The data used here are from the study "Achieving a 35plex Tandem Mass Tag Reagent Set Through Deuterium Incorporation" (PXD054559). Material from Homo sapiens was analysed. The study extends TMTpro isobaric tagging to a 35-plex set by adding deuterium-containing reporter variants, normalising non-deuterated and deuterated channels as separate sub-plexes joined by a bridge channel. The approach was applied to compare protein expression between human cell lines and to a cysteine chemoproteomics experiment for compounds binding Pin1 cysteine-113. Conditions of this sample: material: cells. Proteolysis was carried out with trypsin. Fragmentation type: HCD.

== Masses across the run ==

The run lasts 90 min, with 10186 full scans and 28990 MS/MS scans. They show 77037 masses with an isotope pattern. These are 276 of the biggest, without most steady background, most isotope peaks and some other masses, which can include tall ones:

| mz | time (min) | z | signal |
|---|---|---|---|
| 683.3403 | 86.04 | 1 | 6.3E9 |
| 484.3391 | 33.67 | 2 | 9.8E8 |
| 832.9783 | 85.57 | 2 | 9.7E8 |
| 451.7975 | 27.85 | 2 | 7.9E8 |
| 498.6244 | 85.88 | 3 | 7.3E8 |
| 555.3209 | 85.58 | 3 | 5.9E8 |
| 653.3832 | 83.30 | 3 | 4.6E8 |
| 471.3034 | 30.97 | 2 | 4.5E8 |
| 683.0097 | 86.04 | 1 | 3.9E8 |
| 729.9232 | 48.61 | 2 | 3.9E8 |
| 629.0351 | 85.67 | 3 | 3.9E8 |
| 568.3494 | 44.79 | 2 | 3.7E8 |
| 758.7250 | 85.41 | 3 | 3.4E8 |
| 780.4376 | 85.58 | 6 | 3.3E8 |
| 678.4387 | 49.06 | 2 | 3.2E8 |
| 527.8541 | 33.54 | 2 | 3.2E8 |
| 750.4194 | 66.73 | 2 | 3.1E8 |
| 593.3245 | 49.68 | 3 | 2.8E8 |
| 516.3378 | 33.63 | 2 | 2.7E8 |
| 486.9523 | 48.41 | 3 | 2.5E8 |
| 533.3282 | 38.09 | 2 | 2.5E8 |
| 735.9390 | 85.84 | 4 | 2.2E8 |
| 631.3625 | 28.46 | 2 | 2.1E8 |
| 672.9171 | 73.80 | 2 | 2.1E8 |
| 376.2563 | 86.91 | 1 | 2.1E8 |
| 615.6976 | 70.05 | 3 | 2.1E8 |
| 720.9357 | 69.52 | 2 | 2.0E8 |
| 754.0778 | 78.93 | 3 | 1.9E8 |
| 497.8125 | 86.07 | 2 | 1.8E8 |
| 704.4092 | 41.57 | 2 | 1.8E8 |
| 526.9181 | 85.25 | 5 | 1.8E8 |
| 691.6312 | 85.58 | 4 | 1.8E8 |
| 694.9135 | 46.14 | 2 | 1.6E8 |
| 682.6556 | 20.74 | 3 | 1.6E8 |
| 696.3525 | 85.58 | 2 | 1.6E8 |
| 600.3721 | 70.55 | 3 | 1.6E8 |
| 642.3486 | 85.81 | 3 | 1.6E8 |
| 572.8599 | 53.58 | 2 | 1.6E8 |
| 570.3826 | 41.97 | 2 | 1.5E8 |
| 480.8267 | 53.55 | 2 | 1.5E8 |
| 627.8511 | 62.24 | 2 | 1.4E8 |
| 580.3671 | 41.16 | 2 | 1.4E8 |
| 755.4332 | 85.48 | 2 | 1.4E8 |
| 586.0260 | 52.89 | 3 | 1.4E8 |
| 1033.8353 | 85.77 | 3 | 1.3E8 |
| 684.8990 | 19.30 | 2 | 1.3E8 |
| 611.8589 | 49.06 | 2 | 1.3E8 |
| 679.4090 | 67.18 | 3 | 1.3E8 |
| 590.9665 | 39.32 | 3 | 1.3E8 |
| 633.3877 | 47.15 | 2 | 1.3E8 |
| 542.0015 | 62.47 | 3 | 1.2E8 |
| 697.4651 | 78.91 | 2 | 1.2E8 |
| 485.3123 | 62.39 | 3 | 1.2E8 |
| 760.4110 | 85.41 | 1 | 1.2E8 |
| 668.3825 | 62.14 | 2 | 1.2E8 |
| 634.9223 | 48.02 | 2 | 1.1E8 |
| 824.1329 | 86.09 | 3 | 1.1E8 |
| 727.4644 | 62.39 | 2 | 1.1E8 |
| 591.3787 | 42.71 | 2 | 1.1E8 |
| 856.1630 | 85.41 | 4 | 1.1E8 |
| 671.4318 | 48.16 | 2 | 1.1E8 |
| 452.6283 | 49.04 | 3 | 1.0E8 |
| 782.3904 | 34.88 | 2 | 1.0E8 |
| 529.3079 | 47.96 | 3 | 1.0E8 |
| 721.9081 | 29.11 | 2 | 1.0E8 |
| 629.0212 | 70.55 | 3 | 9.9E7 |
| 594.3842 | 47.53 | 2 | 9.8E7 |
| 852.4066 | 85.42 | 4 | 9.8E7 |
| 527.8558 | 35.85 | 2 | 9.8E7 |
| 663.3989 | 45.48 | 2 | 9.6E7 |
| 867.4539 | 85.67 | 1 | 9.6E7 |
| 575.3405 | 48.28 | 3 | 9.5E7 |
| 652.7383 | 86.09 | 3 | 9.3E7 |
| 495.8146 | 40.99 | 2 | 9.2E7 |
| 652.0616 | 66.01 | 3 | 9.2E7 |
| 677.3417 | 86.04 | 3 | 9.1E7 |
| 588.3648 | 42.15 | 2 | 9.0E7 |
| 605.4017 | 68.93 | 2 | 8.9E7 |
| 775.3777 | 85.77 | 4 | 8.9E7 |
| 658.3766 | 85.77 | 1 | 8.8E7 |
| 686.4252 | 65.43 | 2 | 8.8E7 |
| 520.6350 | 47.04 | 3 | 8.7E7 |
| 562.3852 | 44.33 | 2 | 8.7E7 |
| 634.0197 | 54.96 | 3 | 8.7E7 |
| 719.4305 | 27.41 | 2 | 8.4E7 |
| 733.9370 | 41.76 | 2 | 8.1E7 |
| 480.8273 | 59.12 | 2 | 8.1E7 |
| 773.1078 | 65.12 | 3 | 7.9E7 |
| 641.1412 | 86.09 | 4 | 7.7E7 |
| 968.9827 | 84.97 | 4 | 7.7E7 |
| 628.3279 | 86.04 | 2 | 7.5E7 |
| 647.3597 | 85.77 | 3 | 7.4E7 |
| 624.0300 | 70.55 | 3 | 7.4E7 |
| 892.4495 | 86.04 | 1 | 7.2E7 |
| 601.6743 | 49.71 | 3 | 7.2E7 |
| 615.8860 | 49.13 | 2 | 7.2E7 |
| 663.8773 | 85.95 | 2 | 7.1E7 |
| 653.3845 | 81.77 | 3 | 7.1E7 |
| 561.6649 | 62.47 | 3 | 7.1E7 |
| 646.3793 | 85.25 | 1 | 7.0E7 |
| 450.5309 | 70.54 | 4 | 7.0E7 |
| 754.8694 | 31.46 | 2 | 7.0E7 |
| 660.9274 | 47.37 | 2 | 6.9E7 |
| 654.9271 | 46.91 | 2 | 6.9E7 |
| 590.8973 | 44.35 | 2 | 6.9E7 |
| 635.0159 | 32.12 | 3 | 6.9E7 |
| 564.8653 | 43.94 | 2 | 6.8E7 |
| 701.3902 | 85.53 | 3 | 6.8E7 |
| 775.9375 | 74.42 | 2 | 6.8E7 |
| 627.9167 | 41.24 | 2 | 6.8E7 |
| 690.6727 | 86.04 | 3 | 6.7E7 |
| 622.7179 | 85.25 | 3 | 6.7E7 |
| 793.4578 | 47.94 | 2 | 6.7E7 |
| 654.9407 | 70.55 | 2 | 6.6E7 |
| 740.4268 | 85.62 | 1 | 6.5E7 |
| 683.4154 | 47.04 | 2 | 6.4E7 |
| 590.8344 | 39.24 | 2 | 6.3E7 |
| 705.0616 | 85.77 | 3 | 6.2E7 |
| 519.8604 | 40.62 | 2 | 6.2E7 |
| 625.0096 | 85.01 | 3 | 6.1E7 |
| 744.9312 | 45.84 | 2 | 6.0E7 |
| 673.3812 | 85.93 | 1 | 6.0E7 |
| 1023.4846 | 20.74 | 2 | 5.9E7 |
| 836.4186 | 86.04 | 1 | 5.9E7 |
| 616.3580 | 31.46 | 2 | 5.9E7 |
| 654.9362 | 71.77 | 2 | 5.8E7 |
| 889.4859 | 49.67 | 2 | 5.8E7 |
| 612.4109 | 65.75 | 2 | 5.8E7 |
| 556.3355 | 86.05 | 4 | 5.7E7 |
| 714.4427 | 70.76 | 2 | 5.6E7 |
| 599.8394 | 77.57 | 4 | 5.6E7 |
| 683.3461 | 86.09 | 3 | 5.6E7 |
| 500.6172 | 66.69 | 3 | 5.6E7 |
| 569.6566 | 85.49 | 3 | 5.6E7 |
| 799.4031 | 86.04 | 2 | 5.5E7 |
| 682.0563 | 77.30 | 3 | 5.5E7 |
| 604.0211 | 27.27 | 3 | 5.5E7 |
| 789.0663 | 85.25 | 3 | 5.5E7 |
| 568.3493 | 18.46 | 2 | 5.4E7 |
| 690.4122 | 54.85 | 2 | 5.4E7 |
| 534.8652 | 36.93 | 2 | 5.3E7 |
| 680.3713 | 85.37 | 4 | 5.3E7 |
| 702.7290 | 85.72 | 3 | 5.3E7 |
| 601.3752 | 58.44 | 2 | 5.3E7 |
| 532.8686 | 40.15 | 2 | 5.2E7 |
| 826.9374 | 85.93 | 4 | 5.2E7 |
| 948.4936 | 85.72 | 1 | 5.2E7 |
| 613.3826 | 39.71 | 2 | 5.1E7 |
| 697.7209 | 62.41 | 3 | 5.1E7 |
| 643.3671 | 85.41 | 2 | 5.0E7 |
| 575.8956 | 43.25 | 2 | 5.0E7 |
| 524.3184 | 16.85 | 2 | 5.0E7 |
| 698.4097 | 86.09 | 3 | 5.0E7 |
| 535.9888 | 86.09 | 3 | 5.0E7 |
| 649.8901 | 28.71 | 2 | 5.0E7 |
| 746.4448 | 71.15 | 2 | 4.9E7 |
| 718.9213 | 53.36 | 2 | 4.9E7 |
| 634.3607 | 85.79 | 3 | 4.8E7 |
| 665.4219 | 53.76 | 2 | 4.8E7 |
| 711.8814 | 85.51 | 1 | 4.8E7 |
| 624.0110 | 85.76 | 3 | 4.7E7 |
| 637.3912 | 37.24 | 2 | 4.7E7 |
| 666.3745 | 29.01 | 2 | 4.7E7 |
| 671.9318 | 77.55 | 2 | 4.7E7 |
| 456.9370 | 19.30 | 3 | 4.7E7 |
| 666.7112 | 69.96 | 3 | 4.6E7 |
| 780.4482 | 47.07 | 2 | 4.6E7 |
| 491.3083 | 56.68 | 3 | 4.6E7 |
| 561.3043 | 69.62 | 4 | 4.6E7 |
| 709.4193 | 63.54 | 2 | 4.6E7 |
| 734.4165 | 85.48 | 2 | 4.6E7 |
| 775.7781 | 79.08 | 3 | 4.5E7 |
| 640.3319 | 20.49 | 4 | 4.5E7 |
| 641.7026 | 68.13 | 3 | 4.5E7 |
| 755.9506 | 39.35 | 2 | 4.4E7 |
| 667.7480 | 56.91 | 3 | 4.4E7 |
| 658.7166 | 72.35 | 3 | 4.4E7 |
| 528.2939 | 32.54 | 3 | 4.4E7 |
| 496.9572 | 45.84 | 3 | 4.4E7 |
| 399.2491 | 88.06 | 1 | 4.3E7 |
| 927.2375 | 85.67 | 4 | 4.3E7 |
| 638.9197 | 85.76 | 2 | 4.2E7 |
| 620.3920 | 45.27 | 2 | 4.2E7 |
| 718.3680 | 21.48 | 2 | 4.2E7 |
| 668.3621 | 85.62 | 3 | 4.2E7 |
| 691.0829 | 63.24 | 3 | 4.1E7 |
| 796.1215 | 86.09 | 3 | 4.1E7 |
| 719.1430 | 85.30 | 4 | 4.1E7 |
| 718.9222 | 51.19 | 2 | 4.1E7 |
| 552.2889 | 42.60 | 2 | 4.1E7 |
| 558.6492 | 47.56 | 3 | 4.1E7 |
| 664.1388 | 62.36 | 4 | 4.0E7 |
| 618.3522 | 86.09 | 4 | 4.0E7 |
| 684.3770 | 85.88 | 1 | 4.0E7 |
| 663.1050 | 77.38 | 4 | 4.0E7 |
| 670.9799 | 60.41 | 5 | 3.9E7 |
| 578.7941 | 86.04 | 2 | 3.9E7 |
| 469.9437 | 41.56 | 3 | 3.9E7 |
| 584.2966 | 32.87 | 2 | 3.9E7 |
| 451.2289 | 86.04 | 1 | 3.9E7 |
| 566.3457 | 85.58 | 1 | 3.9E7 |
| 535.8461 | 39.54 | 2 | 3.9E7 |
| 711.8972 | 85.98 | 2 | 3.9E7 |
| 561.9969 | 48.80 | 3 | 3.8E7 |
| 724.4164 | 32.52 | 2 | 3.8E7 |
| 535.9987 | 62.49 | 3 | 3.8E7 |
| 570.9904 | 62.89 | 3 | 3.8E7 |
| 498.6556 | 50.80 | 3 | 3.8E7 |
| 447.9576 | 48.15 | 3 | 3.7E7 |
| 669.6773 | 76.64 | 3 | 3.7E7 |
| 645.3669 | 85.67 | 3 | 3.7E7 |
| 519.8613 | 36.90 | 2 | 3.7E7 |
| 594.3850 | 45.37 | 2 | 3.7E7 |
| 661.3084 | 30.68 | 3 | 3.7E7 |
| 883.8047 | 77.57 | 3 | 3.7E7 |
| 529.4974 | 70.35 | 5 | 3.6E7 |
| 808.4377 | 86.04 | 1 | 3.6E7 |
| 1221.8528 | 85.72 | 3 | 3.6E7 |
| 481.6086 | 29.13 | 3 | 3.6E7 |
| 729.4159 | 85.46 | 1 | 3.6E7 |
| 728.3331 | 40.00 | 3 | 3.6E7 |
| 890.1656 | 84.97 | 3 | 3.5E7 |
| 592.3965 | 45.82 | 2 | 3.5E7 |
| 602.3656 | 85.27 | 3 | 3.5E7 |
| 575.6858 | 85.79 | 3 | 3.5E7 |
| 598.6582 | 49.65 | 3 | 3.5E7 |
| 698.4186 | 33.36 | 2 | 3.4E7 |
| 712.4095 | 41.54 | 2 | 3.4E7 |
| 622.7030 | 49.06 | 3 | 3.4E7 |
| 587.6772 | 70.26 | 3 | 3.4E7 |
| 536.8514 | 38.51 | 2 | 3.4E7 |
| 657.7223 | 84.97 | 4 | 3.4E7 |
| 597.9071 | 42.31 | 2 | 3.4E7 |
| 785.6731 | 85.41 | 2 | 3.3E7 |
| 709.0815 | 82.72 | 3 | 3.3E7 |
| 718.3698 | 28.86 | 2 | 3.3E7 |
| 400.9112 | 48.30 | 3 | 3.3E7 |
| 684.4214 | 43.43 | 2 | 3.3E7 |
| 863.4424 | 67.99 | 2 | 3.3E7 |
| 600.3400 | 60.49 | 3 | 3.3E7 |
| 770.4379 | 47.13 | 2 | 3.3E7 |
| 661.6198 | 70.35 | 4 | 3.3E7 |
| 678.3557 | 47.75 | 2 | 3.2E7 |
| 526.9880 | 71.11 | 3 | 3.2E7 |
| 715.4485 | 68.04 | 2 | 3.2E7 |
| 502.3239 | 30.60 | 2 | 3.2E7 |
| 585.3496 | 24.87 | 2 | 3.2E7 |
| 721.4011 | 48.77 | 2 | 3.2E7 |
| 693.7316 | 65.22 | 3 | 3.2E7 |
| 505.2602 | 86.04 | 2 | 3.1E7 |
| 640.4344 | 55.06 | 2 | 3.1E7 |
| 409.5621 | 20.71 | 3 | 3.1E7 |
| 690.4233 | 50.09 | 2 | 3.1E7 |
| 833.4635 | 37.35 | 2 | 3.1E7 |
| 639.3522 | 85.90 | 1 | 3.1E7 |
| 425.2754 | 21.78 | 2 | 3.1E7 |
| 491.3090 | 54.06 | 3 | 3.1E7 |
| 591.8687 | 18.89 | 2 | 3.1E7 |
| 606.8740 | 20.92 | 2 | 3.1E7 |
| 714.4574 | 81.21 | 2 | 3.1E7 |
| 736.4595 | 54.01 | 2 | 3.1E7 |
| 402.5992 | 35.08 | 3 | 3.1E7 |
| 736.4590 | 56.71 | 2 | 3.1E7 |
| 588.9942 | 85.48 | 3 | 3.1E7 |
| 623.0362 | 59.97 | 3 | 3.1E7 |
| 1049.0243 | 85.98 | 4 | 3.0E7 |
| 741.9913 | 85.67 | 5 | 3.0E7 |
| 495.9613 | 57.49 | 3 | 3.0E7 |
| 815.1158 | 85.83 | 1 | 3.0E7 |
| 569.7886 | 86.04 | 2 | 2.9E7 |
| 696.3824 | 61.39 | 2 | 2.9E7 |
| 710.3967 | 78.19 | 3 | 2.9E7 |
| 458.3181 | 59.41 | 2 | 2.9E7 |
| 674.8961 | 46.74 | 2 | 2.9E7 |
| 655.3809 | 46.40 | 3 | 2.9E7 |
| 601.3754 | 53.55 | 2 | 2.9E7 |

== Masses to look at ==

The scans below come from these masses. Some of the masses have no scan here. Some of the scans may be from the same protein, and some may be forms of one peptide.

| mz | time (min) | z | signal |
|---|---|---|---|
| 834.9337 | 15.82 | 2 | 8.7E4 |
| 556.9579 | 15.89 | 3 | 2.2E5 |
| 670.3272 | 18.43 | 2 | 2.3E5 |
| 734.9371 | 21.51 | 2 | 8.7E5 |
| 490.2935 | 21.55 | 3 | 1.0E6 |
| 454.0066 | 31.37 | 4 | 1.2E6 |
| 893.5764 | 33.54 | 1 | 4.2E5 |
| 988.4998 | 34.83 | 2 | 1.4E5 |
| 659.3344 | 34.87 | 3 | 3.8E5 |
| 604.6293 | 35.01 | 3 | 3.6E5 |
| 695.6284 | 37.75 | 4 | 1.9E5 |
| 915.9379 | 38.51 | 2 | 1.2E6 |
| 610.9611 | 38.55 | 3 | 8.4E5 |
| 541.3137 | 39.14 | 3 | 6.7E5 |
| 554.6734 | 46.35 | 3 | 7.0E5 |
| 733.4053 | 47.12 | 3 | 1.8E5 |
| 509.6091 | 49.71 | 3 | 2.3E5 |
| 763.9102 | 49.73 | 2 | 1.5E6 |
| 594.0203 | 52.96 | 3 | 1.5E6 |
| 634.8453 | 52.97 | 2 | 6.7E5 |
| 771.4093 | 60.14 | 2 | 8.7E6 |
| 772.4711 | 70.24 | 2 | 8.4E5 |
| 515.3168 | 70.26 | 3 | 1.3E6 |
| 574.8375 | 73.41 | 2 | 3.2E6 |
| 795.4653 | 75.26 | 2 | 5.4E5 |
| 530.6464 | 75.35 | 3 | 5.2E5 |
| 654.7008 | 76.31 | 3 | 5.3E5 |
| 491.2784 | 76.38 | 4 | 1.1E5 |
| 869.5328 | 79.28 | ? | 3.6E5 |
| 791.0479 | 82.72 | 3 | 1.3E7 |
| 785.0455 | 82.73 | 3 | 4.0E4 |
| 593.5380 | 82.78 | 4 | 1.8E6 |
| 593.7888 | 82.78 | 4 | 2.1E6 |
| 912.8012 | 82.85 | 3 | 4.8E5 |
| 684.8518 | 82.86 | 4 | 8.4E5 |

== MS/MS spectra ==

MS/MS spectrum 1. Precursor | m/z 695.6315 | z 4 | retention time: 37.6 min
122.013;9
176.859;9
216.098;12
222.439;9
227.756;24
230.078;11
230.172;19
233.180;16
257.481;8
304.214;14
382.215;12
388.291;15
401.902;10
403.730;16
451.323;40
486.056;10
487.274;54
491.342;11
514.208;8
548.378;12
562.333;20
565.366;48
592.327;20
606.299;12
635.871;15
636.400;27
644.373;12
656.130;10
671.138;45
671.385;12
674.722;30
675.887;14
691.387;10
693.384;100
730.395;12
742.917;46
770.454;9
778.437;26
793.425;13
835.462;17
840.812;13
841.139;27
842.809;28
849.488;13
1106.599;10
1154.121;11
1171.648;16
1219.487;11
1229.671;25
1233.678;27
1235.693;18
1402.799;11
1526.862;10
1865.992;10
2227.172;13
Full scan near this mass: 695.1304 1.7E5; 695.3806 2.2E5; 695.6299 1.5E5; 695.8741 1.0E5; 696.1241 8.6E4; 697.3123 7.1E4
Interpreted peaks: y1 at 451.32; b4^2 at 562.33; y2 at 565.37; b5^2 at 635.87; y3 at 636.40; b6^2 at 693.38; b7^2 at 742.92; b8^2 at 778.44; b9^2 at 835.46
Potential peptides:
1) (tmtpro)-K(tmtpro)QEEFDVANNGSSQANK(tmtpro) selected as M+1 (confidence 80%)
2) (tmtpro)-K(tmtpro)QEEFDVANN(deam)GSSQANK(tmtpro) (confidence 10%)
Source protein: Tripeptidyl-peptidase 2 (TPP2, P29144)

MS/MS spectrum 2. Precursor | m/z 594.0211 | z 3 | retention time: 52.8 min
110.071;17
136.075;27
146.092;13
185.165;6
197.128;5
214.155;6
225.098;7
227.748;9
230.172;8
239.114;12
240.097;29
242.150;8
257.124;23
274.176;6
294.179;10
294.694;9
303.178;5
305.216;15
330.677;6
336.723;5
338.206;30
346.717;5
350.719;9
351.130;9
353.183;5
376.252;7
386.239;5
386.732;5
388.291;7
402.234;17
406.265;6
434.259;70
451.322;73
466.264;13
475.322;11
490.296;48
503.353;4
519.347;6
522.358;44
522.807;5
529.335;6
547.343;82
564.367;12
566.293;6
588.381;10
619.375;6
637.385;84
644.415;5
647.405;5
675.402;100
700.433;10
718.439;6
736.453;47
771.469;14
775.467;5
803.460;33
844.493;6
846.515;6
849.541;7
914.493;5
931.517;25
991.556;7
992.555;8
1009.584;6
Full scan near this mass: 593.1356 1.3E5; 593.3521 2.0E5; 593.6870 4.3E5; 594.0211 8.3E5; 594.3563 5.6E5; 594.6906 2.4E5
Interpreted peaks: LQ-CO internal at 214.16; LQ internal at 242.15; QQ internal at 257.12; intact tag at 305.22; a1 at 406.27; b1 at 434.26; y1 at 451.32; a2 at 519.35; y2 at 522.36; b2-H2O at 529.34; b2 at 547.34; y3-H2O at 619.38; y3 at 637.39; a3 at 647.41; b3 at 675.40; y4-H2O at 718.44; y4 at 736.45; a4 at 775.47; b4 at 803.46; y5 at 849.54; b5-NH3 at 914.49; b5 at 931.52
Potential peptides:
1) (tmtpro)-ELQQQLVDAK(tmtpro) (confidence 99%)
Source protein: Gamma-taxilin (TXLNG, Q9NUQ3)

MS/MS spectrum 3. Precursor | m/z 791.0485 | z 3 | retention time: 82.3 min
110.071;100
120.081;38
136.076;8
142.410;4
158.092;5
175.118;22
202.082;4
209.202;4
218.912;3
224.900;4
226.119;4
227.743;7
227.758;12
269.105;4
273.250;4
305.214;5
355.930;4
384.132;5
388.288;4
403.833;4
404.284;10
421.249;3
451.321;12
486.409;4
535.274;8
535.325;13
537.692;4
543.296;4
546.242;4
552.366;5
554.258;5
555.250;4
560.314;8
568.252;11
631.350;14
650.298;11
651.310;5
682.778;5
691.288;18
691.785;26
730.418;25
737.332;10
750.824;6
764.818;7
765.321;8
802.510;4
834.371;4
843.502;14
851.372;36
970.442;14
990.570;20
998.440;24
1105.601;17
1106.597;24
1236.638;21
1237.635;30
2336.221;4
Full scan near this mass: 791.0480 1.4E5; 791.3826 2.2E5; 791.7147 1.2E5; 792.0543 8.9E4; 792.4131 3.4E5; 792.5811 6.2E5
Interpreted peaks: H immonium at 110.07; F immonium at 120.08; y1-NH3 at 158.09; y1 at 175.12; SN internal at 202.08; HM internal at 269.11; intact tag at 305.21; HMD internal at 384.13; b2 at 535.27; y5-NH3 at 543.30; y5 at 560.31; b7^2 at 568.25; y6 at 631.35; b3 at 650.30; b9-NH3^2 at 682.78; b9^2 at 691.29; b9^2 M+1 at 691.79; y7 at 730.42; b4 at 737.33; b10^2 at 764.82; b10^2 M+1 at 765.32; y8 at 843.50; b5 at 851.37; a6 at 970.44; y9 at 990.57; b6 at 998.44; y10 at 1105.60; y11 at 1236.64; y11 M+1 at 1237.64
Potential peptides:
1) (tmtpro)-DDDSNFHMDFIVAASNLR (confidence 99%)
Source protein: Ubiquitin-like modifier-activating enzyme 1 (UBA1, P22314)

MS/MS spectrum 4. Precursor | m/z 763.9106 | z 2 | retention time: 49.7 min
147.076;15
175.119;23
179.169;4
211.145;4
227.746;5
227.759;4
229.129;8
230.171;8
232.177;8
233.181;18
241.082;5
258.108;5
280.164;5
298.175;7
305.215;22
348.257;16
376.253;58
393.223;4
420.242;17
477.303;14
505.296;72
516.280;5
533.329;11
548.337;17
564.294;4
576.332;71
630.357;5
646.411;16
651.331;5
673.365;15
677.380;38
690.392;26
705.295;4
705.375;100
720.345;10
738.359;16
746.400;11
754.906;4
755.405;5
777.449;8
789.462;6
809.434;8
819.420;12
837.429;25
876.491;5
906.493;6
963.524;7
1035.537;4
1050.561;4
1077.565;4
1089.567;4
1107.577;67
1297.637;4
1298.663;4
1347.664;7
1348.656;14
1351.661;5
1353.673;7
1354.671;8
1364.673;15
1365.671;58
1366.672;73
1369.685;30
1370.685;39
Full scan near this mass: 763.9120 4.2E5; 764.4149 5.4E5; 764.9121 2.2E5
Interpreted peaks: y1 at 175.12; y2-NH3 at 229.13; PLS-H2O internal at 280.16; PLS internal at 298.18; intact tag at 305.22; y3 at 393.22; b1 at 420.24; PLSFA internal at 516.28; b3 at 564.29; b4 at 651.33; y6-NH3 at 673.37; y6 at 690.39; b5-H2O at 720.35; b5 at 738.36; parent-H2O^2 at 754.91; parent-NH3^2 at 755.41; y7 at 789.46; a6 at 809.43; b6-H2O at 819.42; b6 at 837.43; y8 at 876.49; y9 at 963.52; y10 at 1050.56; y11-H2O at 1089.57; y11 at 1107.58
Potential peptides:
1) (tmtpro)-DGSSSVPLSFAR (confidence 99%)
Source protein: Nucleolar MIF4G domain-containing protein 1 (NOM1, Q5C9Z4)

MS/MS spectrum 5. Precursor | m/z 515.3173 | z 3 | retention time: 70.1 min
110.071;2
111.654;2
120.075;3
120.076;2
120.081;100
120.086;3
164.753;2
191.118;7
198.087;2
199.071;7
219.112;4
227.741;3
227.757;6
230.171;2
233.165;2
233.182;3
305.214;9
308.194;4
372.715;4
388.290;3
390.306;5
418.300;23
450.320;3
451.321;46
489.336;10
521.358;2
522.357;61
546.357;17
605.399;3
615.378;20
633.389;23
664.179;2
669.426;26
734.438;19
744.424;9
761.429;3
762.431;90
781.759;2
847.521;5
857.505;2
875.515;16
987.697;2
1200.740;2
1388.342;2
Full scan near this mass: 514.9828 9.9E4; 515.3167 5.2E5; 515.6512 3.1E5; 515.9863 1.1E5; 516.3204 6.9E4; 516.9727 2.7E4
Interpreted peaks: F immonium at 120.08; FA-CO internal at 191.12; FA internal at 219.11; intact tag at 305.21; a1 at 390.31; b1 at 418.30; y1 at 451.32; b2 at 489.34; y2 at 522.36; b3 at 546.36; a4 at 605.40; b4-H2O at 615.38; b4 at 633.39; y3 at 669.43; a5 at 734.44; b5-H2O at 744.42; b5 at 762.43; a6 at 847.52; b6-H2O at 857.51; b6 at 875.52
Potential peptides:
1) (tmtpro)-LAGSELFAK(tmtpro) (confidence 99%)
Source protein: Zinc finger CCCH domain-containing protein 13 (ZC3H13, Q5T200)

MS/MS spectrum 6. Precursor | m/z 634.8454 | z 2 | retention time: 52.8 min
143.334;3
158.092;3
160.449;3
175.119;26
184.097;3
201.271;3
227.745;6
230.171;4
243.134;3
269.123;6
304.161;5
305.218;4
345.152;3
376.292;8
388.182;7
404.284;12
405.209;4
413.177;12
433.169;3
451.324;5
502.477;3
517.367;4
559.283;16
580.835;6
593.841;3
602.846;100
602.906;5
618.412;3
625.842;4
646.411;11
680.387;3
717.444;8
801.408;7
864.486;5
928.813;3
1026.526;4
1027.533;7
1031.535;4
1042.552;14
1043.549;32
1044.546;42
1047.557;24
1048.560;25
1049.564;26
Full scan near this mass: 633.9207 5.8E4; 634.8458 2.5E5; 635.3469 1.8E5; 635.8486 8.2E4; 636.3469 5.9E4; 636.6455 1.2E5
Interpreted peaks: y1-NH3 at 158.09; y1 at 175.12; y2 at 304.16; a1 at 376.29; y3-NH3 at 388.18; b1 at 404.28; y3 at 405.21; b2 at 517.37; y5-CH4SO at 559.28; parent-CH4SO^2 at 602.85; a3 at 618.41; parent-H2O^2 at 625.84; b3 at 646.41; b4 at 717.44; y7-CH4SO at 801.41; b5 at 864.49
Potential peptides:
1) (tmtpro)-VLEAM(ox)TER (confidence 99%)
Source protein: Protein diaphanous homolog 1 (DIAPH1, O60610)

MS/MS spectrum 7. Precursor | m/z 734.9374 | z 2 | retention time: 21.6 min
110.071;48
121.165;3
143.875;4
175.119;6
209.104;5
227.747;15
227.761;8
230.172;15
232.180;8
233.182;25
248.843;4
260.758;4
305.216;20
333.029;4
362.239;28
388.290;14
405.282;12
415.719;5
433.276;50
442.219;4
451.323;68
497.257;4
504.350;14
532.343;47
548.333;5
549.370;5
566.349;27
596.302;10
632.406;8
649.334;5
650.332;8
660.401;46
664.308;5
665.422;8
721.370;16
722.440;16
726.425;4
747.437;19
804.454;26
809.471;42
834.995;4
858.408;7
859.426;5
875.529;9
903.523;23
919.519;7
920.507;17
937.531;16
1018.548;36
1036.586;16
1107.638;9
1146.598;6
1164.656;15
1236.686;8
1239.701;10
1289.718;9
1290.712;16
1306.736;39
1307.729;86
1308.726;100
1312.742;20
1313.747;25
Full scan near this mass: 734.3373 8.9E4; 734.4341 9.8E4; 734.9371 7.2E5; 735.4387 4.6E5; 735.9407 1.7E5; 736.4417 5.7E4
Interpreted peaks: intact tag at 305.22; b1 at 362.24; a2 at 405.28; b2 at 433.28; y1 at 451.32; a3 at 504.35; b3 at 532.34; y2-H2O at 548.33; y2 at 566.35; a4 at 632.41; b4 at 660.40; y3 at 665.42; y4 at 722.44; parent-NH3^2 at 726.43; b5 at 747.44; b6 at 804.45; y5 at 809.47; a7 at 875.53; b7 at 903.52; y6-H2O at 919.52; y6-NH3 at 920.51; y6 at 937.53; b8 at 1018.55; y7 at 1036.59; y8 at 1107.64
Potential peptides:
1) (tmtpro)-GAVQSGVDK(tmtpro) (confidence 99%)
Source protein: Perilipin-3 (PLIN3, O60664)

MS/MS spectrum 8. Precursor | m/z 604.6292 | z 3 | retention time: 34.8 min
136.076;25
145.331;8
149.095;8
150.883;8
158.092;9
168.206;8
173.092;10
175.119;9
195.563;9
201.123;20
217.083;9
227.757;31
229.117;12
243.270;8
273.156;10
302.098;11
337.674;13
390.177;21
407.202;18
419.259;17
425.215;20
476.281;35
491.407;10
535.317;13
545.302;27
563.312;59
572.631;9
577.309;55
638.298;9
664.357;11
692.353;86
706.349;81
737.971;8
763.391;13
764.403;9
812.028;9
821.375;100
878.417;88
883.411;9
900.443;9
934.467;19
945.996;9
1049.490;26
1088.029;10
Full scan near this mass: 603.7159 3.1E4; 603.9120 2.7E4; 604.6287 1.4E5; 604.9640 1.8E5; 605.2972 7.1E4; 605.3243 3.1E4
Interpreted peaks: Y immonium at 136.08; y1-NH3 at 158.09; y1 at 175.12; DI-CO internal at 201.12; SE internal at 217.08; DI internal at 229.12; DEG internal at 302.10; y3-NH3 at 390.18; y3 at 407.20; b1 at 419.26; b2 at 476.28; a3 at 535.32; b3-H2O at 545.30; b3 at 563.31; y5 at 577.31; a4 at 664.36; b4 at 692.35; y6 at 706.35; b5 at 763.39; y7 at 821.38; b6 at 878.42; y8 at 934.47; y9 at 1049.49
Potential peptides:
1) (tmtpro)-NGSEADIDEGLYS(-h2o)R (confidence 85%)
Source protein: Ubiquitin-like modifier-activating enzyme 1 (UBA1, P22314)

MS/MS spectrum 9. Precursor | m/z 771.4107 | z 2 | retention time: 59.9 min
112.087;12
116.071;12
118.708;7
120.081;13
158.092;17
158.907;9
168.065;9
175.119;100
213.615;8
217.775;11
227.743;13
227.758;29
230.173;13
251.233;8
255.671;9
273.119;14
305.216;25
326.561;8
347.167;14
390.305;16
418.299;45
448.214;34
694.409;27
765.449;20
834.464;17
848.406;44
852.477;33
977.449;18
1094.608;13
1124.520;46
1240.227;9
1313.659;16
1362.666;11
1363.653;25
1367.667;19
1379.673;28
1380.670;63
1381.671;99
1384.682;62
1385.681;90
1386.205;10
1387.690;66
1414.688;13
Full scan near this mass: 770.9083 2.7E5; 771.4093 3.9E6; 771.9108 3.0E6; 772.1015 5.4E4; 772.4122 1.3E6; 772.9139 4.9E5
Interpreted peaks: R-NH3 immonium at 112.09; F immonium at 120.08; y1-NH3 at 158.09; y1 at 175.12; y2-NH3 at 273.12; intact tag at 305.22; y3 at 347.17; a1 at 390.31; b1 at 418.30; y4 at 448.21; b3 at 694.41; b4 at 765.45; b5-H2O at 834.46; y8 at 848.41; b5 at 852.48; y9 at 977.45; b7 at 1094.61; y10 at 1124.52
Potential peptides:
1) (tmtpro)-LFEASIETGDR (confidence 99%)
Source protein: Cytosol aminopeptidase (LAP3, P28838)

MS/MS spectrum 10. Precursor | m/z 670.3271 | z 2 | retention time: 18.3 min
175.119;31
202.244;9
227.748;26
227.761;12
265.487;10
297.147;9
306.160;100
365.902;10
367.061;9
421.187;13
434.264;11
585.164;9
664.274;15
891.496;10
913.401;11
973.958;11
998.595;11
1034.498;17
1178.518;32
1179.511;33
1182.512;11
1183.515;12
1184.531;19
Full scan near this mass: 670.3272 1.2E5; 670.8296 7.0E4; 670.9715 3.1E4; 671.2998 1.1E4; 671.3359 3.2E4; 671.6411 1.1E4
Interpreted peaks: y1 at 175.12; y2 at 306.16; y3 at 421.19; y5 at 664.27; b6 at 1034.50
Potential peptides:
1) (tmtpro)-EIENEDMR (confidence 99%)
Source protein: Protein diaphanous homolog 1 (DIAPH1, O60610)

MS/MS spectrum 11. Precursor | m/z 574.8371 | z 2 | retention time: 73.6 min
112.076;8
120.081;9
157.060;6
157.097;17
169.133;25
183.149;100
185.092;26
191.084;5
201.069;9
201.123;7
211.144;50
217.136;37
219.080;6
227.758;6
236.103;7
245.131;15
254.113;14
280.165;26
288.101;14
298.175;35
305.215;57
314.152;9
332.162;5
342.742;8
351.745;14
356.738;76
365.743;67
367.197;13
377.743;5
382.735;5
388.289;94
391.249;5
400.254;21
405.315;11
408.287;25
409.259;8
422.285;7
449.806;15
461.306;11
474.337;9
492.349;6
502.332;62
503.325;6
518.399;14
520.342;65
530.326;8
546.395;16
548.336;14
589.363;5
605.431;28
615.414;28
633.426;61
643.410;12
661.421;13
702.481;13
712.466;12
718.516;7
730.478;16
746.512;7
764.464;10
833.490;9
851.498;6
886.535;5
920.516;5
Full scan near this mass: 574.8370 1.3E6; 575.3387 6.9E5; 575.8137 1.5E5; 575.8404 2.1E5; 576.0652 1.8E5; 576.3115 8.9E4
Interpreted peaks: a2 at 157.10; b2 at 185.09; b3-H2O at 280.17; b3 at 298.18; intact tag at 305.22; b4-H2O^2 at 356.74; b4^2 at 365.74; a4 at 702.48; b4-H2O at 712.47; b4 at 730.48; y4 at 851.50
Potential peptides:
1) (ac)-AALK(tmtpro)EDR (confidence 65%)
Source protein: RNA polymerase II elongation factor ELL (ELL, P55199), if the peptide is right

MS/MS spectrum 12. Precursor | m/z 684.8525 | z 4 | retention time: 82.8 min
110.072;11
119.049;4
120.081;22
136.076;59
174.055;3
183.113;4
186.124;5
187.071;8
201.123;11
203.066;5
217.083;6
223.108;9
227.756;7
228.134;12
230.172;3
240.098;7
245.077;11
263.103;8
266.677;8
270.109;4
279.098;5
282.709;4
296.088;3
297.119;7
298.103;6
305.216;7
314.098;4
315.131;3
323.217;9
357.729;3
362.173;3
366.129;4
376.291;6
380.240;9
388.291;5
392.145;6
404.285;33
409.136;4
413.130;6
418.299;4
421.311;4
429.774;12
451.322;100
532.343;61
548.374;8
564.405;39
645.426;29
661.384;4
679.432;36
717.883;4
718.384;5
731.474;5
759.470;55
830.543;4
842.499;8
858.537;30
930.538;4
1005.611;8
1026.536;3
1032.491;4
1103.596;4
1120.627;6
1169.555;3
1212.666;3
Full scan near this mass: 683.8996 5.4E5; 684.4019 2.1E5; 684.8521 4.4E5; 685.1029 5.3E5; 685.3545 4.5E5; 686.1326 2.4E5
Interpreted peaks: F immonium at 120.08; Y immonium at 136.08; GE internal at 187.07; DS internal at 203.07; DE-CO internal at 217.08; LN internal at 228.13; DE internal at 245.08; FD internal at 263.10; YD internal at 279.10; y2^2 at 282.71; EQG-H2O internal at 297.12; intact tag at 305.22; EQG internal at 315.13; VFD internal at 362.17; DSY internal at 366.13; a1 at 376.29; FDE internal at 392.15; b1 at 404.29; y1 at 451.32; b2 at 532.34; y2 at 564.41; b3 at 645.43; y3 at 679.43; a4 at 731.47; b4 at 759.47; a5 at 830.54; y4 at 842.50; b5 at 858.54; b6 at 1005.61; y6-H2O at 1026.54; b7-NH3 at 1103.60; b7 at 1120.63
Potential peptides:
1) (tmtpro)-VQLNVFDEQGEEDSYDLK(tmtpro) (confidence 99%)
Source protein: Protein diaphanous homolog 1 (DIAPH1, O60610)

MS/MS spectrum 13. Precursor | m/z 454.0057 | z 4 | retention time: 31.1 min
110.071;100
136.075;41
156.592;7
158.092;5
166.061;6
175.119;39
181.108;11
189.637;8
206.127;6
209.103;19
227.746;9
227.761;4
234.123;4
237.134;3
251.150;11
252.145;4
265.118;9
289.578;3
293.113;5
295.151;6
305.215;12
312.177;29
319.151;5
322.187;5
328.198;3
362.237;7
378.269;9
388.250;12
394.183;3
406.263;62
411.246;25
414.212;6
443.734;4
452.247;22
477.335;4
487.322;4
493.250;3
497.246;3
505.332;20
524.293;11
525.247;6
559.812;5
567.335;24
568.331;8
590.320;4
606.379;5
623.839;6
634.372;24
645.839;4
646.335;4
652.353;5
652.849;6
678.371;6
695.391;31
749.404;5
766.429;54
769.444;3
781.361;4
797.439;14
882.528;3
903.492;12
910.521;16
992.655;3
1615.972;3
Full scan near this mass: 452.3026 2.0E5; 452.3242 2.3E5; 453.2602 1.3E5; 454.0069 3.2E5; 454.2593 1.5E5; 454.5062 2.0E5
Interpreted peaks: H immonium at 110.07; Y immonium at 136.08; y2^2 at 156.59; y1-NH3 at 158.09; y1 at 175.12; HA-CO internal at 181.11; y3^2 at 206.13; HA internal at 209.10; VH internal at 237.13; LH internal at 251.15; EY-CO internal at 265.12; EY internal at 293.11; y2-NH3 at 295.15; intact tag at 305.22; y2 at 312.18; LHA internal at 322.19; a1 at 378.27; HAQG internal at 394.18; b1 at 406.26; y3 at 411.25; YLH internal at 414.21; y8-NH3^2 at 443.73; y8^2 at 452.25; a2 at 477.34; b2-H2O at 487.32; b2 at 505.33; b6^2 at 524.29; b7^2 at 559.81; y5 at 567.34; y10^2 at 590.32; a3 at 606.38; b8^2 at 623.84; b3 at 634.37; y11-H2O^2 at 645.84; y11-NH3^2 at 646.34; b9^2 at 652.35; b9^2 M+1 at 652.85; y6-NH3 at 678.37; y6 at 695.39; y7-NH3 at 749.40; y7 at 766.43; a4 at 769.44; b4 at 797.44; a5 at 882.53; y8 at 903.49; b5 at 910.52
Potential peptides:
1) (tmtpro)-TVEYLHAQGVVHR (confidence 99%)
Source protein: Ribosomal protein S6 kinase alpha-3 (RPS6KA3, P51812)

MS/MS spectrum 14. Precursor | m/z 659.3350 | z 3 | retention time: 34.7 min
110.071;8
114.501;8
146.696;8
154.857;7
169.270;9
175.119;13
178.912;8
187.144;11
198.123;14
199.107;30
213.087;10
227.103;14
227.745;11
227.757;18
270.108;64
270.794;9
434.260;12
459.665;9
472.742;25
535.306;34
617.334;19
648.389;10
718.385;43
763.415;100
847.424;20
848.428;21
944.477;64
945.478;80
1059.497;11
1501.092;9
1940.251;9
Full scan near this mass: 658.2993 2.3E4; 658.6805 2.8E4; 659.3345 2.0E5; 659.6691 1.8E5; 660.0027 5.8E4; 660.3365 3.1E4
Interpreted peaks: y1 at 175.12; PE-CO internal at 199.11; DP internal at 213.09; PE internal at 227.10; DPG internal at 270.11; b1 at 434.26; y8^2 at 472.74; b2 at 535.31; y5 at 617.33; b3 at 648.39; y6 at 718.39; b4 at 763.42; y7 at 847.42; y7 M+1 at 848.43; y8 at 944.48; y9 at 1059.50
Potential peptides:
1) (tmtpro)-ETLDPGDPETNNTIR (confidence 99%)
Source protein: Pre-mRNA-processing factor 39 (PRPF39, Q86UA1)

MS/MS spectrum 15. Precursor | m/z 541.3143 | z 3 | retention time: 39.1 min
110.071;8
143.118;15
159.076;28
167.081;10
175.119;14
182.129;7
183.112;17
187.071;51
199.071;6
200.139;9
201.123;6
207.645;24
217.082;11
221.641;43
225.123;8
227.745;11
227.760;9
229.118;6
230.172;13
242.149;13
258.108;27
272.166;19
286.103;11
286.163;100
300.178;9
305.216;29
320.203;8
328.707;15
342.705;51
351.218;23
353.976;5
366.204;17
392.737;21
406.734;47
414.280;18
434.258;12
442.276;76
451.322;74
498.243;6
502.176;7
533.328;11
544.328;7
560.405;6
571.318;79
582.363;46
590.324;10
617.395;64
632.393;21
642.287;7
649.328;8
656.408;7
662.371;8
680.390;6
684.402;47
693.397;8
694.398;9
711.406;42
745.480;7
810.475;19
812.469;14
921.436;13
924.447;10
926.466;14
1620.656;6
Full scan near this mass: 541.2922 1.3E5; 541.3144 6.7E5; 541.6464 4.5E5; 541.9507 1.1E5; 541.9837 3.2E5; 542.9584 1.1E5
Interpreted peaks: H immonium at 110.07; VE-CO internal at 201.12; b1^2 at 221.64; VE internal at 229.12; LQ internal at 242.15; b2^2 at 286.16; intact tag at 305.22; b3^2 at 342.71; b4^2 at 406.73; a1 at 414.28; b1 at 442.28; y1 at 451.32; b2 at 571.32; y2 at 582.36; a3 at 656.41; b3 at 684.40; y3-H2O at 693.40; y3 at 711.41; y4 at 810.48; b4 at 812.47
Potential peptides:
1) (tmtpro)-HELQVEMK(tmtpro) (confidence 99%)
Source protein: Protein diaphanous homolog 1 (DIAPH1, O60610)

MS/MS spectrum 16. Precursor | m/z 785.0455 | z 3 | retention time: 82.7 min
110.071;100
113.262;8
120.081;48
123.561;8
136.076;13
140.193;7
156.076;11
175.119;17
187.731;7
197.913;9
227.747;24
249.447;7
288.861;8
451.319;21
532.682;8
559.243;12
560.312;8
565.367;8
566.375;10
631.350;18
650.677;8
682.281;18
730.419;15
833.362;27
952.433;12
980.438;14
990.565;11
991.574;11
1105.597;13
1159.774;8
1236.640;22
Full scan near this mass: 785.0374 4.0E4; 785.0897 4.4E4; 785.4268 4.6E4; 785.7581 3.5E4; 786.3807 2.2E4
Interpreted peaks: H immonium at 110.07; F immonium at 120.08; y1 at 175.12; b7^2 at 559.24; y5 at 560.31; y6 at 631.35; b9^2 at 682.28; y7 at 730.42; b5 at 833.36; a6 at 952.43; b6 at 980.44; y9 at 990.57; y9 M+1 at 991.57; y10 at 1105.60; y11 at 1236.64
Potential peptides:
1) (tmtpro)-DDDS(-h2o)NFHMDFIVAASNLR (confidence 30%)
2) (tmtpro)-DDD(-h2o)SNFHMDFIVAASNLR (confidence 20%)
3) (tmtpro)-D(-h2o)DDSNFHMDFIVAASNLR (confidence 20%)
4) (tmtpro)-DD(-h2o)DSNFHMDFIVAASNLR (confidence 20%)
Source protein: Ubiquitin-like modifier-activating enzyme 1 (UBA1, P22314)

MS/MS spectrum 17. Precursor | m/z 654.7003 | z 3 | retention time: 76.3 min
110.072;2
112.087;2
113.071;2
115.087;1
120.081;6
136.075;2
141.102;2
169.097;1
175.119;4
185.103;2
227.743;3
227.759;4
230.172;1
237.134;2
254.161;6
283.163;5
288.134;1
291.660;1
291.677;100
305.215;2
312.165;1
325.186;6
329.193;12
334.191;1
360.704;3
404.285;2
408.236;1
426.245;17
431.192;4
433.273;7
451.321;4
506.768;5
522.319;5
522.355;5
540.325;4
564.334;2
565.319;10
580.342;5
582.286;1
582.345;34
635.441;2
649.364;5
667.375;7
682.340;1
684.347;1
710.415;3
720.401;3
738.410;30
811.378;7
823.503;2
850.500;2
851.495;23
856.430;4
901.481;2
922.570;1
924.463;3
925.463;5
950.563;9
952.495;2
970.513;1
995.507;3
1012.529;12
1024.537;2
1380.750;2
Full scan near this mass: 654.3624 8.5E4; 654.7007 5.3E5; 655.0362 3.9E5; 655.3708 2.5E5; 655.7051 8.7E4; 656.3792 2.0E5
Interpreted peaks: R-NH3 immonium at 112.09; F immonium at 120.08; PA-CO internal at 141.10; PA internal at 169.10; y1 at 175.12; PR internal at 254.16; y5-NH3^2 at 283.16; y5^2 at 291.68; intact tag at 305.22; y3-NH3 at 312.17; y3 at 329.19; PRPG internal at 408.24; PAFD internal at 431.19; b1 at 433.27; y9^2 at 506.77; y5-NH3 at 565.32; b2 at 580.34; y5 at 582.35; b3-H2O at 649.36; b3 at 667.38; PAFDPR internal at 684.35; a4 at 710.42; b4-H2O at 720.40; b4 at 738.41; a5 at 823.50; b5 at 851.50; a6 at 922.57; b6 at 950.56; y9-NH3 at 995.51; y9 at 1012.53; b10 at 1380.75
Potential peptides:
1) (tmtpro)-QFSALVPAFDPRPGR (confidence 99%)
Source protein: E3 ubiquitin-protein ligase HECTD1 (HECTD1, Q9ULT8)

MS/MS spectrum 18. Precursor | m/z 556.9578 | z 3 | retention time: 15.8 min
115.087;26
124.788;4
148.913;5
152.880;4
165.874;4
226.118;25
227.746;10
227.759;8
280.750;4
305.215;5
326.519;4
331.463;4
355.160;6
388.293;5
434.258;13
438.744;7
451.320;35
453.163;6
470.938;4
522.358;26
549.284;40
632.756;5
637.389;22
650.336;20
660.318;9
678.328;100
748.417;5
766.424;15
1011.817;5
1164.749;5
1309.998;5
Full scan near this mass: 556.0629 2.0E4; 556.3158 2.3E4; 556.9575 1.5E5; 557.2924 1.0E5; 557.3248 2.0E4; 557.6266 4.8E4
Interpreted peaks: PQ internal at 226.12; intact tag at 305.22; EPQ internal at 355.16; b1 at 434.26; y5-H2O^2 at 438.74; y1 at 451.32; y2 at 522.36; b2 at 549.28; y3 at 637.39; a3 at 650.34; b3-H2O at 660.32; b3 at 678.33; y4-H2O at 748.42; y4 at 766.42
Potential peptides:
1) (tmtpro)-EDEPQEDAK(tmtpro) (confidence 99%)
Source protein: E3 ubiquitin-protein ligase HECTD1 (HECTD1, Q9ULT8)

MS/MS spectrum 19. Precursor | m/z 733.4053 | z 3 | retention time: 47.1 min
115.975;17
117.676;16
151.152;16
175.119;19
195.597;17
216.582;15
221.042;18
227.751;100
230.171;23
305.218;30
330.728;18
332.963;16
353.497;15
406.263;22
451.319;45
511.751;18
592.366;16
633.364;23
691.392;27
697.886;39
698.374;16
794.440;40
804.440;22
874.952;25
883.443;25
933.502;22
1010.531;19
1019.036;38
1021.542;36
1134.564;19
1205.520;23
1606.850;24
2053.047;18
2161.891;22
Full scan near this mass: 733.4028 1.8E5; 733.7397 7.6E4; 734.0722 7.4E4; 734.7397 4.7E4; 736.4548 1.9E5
Interpreted peaks: b1 at 406.26; y1 at 451.32; b3 at 592.37; y8^2 at 633.36; y9^2 at 697.89; y4 at 794.44; b5 at 804.44; y11 at 1606.85
Potential peptides:
1) (tmtpro)-TVSPDEITTRPMDK(tmtpro) (confidence 90%)
Source protein: Outer kinetochore KNL1 complex subunit KNL1 (KNL1, Q8NG31)

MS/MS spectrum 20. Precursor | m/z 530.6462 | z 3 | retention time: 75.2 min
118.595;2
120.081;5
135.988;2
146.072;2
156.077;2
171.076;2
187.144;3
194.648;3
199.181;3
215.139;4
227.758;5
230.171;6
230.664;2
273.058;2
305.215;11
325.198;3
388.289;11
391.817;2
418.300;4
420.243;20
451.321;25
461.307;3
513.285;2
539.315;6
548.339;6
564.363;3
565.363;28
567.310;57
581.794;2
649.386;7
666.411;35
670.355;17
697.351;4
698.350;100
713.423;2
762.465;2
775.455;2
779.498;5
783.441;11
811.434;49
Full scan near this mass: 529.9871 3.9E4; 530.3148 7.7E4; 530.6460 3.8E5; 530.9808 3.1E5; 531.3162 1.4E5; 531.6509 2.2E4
Interpreted peaks: F immonium at 120.08; IT-CO internal at 187.14; IT internal at 215.14; intact tag at 305.22; y3-NH3^2 at 325.20; b1 at 420.24; y1 at 451.32; a2 at 539.32; y2-NH3 at 548.34; y2 at 565.36; b2 at 567.31; y3-NH3 at 649.39; y3 at 666.41; a3 at 670.36; b3 at 698.35; y4-NH3 at 762.47; y4 at 779.50; a4 at 783.44; b4 at 811.43
Potential peptides:
1) (tmtpro)-DFMLITNK(tmtpro) (confidence 99%)
Source protein: Protein Churchill (CHURC1, Q8WUH1)

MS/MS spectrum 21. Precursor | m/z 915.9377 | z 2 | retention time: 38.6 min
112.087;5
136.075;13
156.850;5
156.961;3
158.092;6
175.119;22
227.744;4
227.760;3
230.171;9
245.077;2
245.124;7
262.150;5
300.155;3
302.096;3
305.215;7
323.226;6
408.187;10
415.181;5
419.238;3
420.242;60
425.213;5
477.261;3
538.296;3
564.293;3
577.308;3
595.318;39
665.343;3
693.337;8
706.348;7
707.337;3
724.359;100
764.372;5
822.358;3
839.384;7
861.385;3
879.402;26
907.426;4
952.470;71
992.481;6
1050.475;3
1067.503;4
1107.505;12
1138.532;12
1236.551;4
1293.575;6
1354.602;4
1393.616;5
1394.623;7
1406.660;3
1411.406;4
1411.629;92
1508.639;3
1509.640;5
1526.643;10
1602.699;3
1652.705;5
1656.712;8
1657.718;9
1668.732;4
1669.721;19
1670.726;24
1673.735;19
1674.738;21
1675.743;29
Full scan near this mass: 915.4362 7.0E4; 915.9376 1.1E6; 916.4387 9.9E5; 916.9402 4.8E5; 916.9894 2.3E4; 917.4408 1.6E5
Interpreted peaks: R-NH3 immonium at 112.09; Y immonium at 136.08; y1-NH3 at 158.09; y1 at 175.12; DE internal at 245.08; y2-NH3 at 245.12; y2 at 262.15; ADI internal at 300.16; DEG internal at 302.10; intact tag at 305.22; y3-NH3 at 408.19; ADID internal at 415.18; b1 at 420.24; y3 at 425.21; b2 at 477.26; y4 at 538.30; b3 at 564.29; y5-H2O at 577.31; y5 at 595.32; a4 at 665.34; b4 at 693.34; y6-H2O at 706.35; y6-NH3 at 707.34; y6 at 724.36; b5 at 764.37; y7-NH3 at 822.36; y7 at 839.38; b6-H2O at 861.39; b6 at 879.40; parent-NH3^2 at 907.43; y8 at 952.47; b7 at 992.48; y9-NH3 at 1050.48; y9 at 1067.50; b8 at 1107.51; y10 at 1138.53; b9 at 1236.55; b10 at 1293.58; y12 at 1354.60; y13-H2O at 1393.62; y13-H2O M+1 at 1394.62; b11 at 1406.66; y13 at 1411.63
Potential peptides:
1) (tmtpro)-N(deam)GSEADIDEGLYSR (confidence 99%)
Source protein: Ubiquitin-like modifier-activating enzyme 1 (UBA1, P22314)

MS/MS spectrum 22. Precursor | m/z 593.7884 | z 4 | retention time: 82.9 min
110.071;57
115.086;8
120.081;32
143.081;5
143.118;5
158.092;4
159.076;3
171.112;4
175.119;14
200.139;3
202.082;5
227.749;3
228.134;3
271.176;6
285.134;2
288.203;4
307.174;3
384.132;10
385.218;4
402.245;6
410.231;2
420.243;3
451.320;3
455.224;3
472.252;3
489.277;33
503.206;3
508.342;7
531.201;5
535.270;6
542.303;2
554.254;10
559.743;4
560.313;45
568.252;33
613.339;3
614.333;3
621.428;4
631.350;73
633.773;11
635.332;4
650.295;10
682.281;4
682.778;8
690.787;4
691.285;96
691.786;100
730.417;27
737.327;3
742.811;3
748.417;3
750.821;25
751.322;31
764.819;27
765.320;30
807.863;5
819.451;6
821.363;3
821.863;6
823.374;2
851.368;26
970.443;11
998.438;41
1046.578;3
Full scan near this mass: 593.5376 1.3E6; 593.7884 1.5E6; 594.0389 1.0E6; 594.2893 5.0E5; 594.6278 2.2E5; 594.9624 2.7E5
Interpreted peaks: H immonium at 110.07; AA-CO internal at 115.09; F immonium at 120.08; AA internal at 143.08; VA-CO internal at 143.12; y1-NH3 at 158.09; AS internal at 159.08; VA internal at 171.11; y1 at 175.12; NL-CO internal at 200.14; SN internal at 202.08; NL internal at 228.13; y2-NH3 at 271.18; FH internal at 285.13; y2 at 288.20; y6-H2O^2 at 307.17; HMD internal at 384.13; y3-NH3 at 385.22; y3 at 402.25; b1 at 420.24; y4-NH3 at 472.25; y4 at 489.28; FHMD internal at 531.20; b2 at 535.27; y5-H2O at 542.30; b7-NH3^2 at 559.74; y5 at 560.31; b7^2 at 568.25; y6-H2O at 613.34; y6 at 631.35; b8^2 at 633.77; b3 at 650.30; b9-H2O^2 at 682.28; b9-NH3^2 at 682.78; b9^2 at 691.29; b9^2 M+1 at 691.79; y7 at 730.42; b4 at 737.33; b10^2 at 764.82; b10^2 M+1 at 765.32; b11^2 at 821.36; b11^2 M+1 at 821.86; a5 at 823.37; b5 at 851.37; a6 at 970.44; b6 at 998.44
Potential peptides:
1) (tmtpro)-DDDSNFHMDFIVAASNLR selected as M+1 (confidence 99%)
Source protein: Ubiquitin-like modifier-activating enzyme 1 (UBA1, P22314)

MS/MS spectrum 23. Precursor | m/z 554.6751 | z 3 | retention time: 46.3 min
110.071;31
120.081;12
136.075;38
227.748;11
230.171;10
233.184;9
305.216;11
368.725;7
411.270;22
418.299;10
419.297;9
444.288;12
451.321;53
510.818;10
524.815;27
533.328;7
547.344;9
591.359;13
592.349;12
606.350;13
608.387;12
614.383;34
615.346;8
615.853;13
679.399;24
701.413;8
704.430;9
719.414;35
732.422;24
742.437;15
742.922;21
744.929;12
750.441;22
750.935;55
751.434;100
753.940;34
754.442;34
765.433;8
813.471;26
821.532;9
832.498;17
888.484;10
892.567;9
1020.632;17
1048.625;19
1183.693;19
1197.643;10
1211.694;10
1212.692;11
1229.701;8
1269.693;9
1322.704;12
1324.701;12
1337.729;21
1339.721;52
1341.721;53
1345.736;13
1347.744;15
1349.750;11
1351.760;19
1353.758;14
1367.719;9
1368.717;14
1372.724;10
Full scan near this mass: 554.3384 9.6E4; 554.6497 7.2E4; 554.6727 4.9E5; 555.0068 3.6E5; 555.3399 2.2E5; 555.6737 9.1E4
Interpreted peaks: F immonium at 120.08; Y immonium at 136.08; intact tag at 305.22; b3^2 at 368.73; y1 at 451.32; b6^2 at 524.82; b2-NH3 at 591.36; b7^2 at 606.35; b2 at 608.39; y2 at 614.38; b3-NH3 at 719.41; y3 at 742.44; y4 at 813.47; b4-NH3 at 832.50; a6 at 1020.63; b6 at 1048.63; a7 at 1183.69; b7 at 1211.69; b7 M+1 at 1212.69
Potential peptides:
1) (tmtpro)-RFQIAQYK(tmtpro) (confidence 90%)
Source protein: Thymidine kinase, cytosolic (TK1, P04183)

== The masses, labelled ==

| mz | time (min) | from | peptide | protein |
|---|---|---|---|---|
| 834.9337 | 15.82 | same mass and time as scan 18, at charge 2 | (tmtpro)-EDEPQEDAK(tmtpro) | HECTD1 |
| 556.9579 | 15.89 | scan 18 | (tmtpro)-EDEPQEDAK(tmtpro) | HECTD1 |
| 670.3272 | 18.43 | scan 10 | (tmtpro)-EIENEDMR | DIAPH1 |
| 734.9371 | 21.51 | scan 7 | (tmtpro)-GAVQSGVDK(tmtpro) | PLIN3 |
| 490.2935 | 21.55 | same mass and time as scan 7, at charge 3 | (tmtpro)-GAVQSGVDK(tmtpro) | PLIN3 |
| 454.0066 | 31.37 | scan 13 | (tmtpro)-TVEYLHAQGVVHR | RPS6KA3 |
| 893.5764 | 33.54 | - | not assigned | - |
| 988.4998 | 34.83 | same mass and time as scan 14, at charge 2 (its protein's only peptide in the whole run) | (tmtpro)-ETLDPGDPETNNTIR | PRPF39 (rests on one peptide) |
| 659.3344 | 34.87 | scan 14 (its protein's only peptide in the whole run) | (tmtpro)-ETLDPGDPETNNTIR | PRPF39 (rests on one peptide) |
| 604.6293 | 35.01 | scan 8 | (tmtpro)-NGSEADIDEGLYS(-h2o)R | UBA1 |
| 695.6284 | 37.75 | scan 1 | (tmtpro)-K(tmtpro)QEEFDVANNGSSQANK(tmtpro) selected as M+1 (uncertain) | TPP2 |
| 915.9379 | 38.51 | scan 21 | (tmtpro)-N(deam)GSEADIDEGLYSR | UBA1 |
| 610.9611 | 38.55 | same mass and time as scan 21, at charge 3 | (tmtpro)-N(deam)GSEADIDEGLYSR | UBA1 |
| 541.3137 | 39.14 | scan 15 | (tmtpro)-HELQVEMK(tmtpro) | DIAPH1 |
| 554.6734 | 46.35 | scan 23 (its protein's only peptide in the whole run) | (tmtpro)-RFQIAQYK(tmtpro) | TK1 (rests on one peptide) |
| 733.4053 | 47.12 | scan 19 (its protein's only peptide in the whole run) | (tmtpro)-TVSPDEITTRPMDK(tmtpro) | KNL1 (rests on one peptide) |
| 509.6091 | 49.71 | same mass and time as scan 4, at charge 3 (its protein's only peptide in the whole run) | (tmtpro)-DGSSSVPLSFAR | NOM1 (rests on one peptide) |
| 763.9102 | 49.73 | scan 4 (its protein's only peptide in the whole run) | (tmtpro)-DGSSSVPLSFAR | NOM1 (rests on one peptide) |
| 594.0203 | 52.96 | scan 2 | (tmtpro)-ELQQQLVDAK(tmtpro) | TXLNG |
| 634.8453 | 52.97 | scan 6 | (tmtpro)-VLEAM(ox)TER | DIAPH1 |
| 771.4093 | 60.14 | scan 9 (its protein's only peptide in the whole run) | (tmtpro)-LFEASIETGDR | LAP3 (rests on one peptide) |
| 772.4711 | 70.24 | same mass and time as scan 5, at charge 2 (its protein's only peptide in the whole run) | (tmtpro)-LAGSELFAK(tmtpro) | ZC3H13 (rests on one peptide) |
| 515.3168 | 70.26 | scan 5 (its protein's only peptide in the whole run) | (tmtpro)-LAGSELFAK(tmtpro) | ZC3H13 (rests on one peptide) |
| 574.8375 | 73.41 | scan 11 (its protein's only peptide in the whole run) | (ac)-AALK(tmtpro)EDR (uncertain) | ELL, if the peptide is right (rests on one peptide) |
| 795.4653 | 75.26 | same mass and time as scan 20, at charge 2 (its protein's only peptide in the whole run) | (tmtpro)-DFMLITNK(tmtpro) | CHURC1 (rests on one peptide) |
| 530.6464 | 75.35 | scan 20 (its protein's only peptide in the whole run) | (tmtpro)-DFMLITNK(tmtpro) | CHURC1 (rests on one peptide) |
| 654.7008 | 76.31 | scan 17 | (tmtpro)-QFSALVPAFDPRPGR | HECTD1 |
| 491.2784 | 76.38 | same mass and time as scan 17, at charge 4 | (tmtpro)-QFSALVPAFDPRPGR | HECTD1 |
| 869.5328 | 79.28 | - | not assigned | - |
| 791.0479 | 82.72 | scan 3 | (tmtpro)-DDDSNFHMDFIVAASNLR | UBA1 |
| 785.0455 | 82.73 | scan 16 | (tmtpro)-DDDS(-h2o)NFHMDFIVAASNLR (site uncertain) | UBA1 |
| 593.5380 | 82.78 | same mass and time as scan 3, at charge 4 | (tmtpro)-DDDSNFHMDFIVAASNLR | UBA1 |
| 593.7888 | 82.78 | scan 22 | (tmtpro)-DDDSNFHMDFIVAASNLR selected as M+1 | UBA1 |
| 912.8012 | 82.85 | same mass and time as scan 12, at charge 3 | (tmtpro)-VQLNVFDEQGEEDSYDLK(tmtpro) | DIAPH1 |
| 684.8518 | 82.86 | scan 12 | (tmtpro)-VQLNVFDEQGEEDSYDLK(tmtpro) | DIAPH1 |

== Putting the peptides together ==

- Scans 3, 8, 16, 21 and 22: 2 peptides of Ubiquitin-like modifier-activating enzyme 1 (UBA1, P22314). These scans cover residues 44-57 and 852-869 of its 1058 residues.
- Scans 6, 10, 12 and 15: 4 peptides of Protein diaphanous homolog 1 (DIAPH1, O60610). These scans cover residues 279-286, 352-377 and 496-503 of its 1272 residues.
- Scans 17 and 18: 2 peptides of E3 ubiquitin-protein ligase HECTD1 (HECTD1, Q9ULT8). These scans cover residues 645-653 and 1770-1784 of its 2610 residues.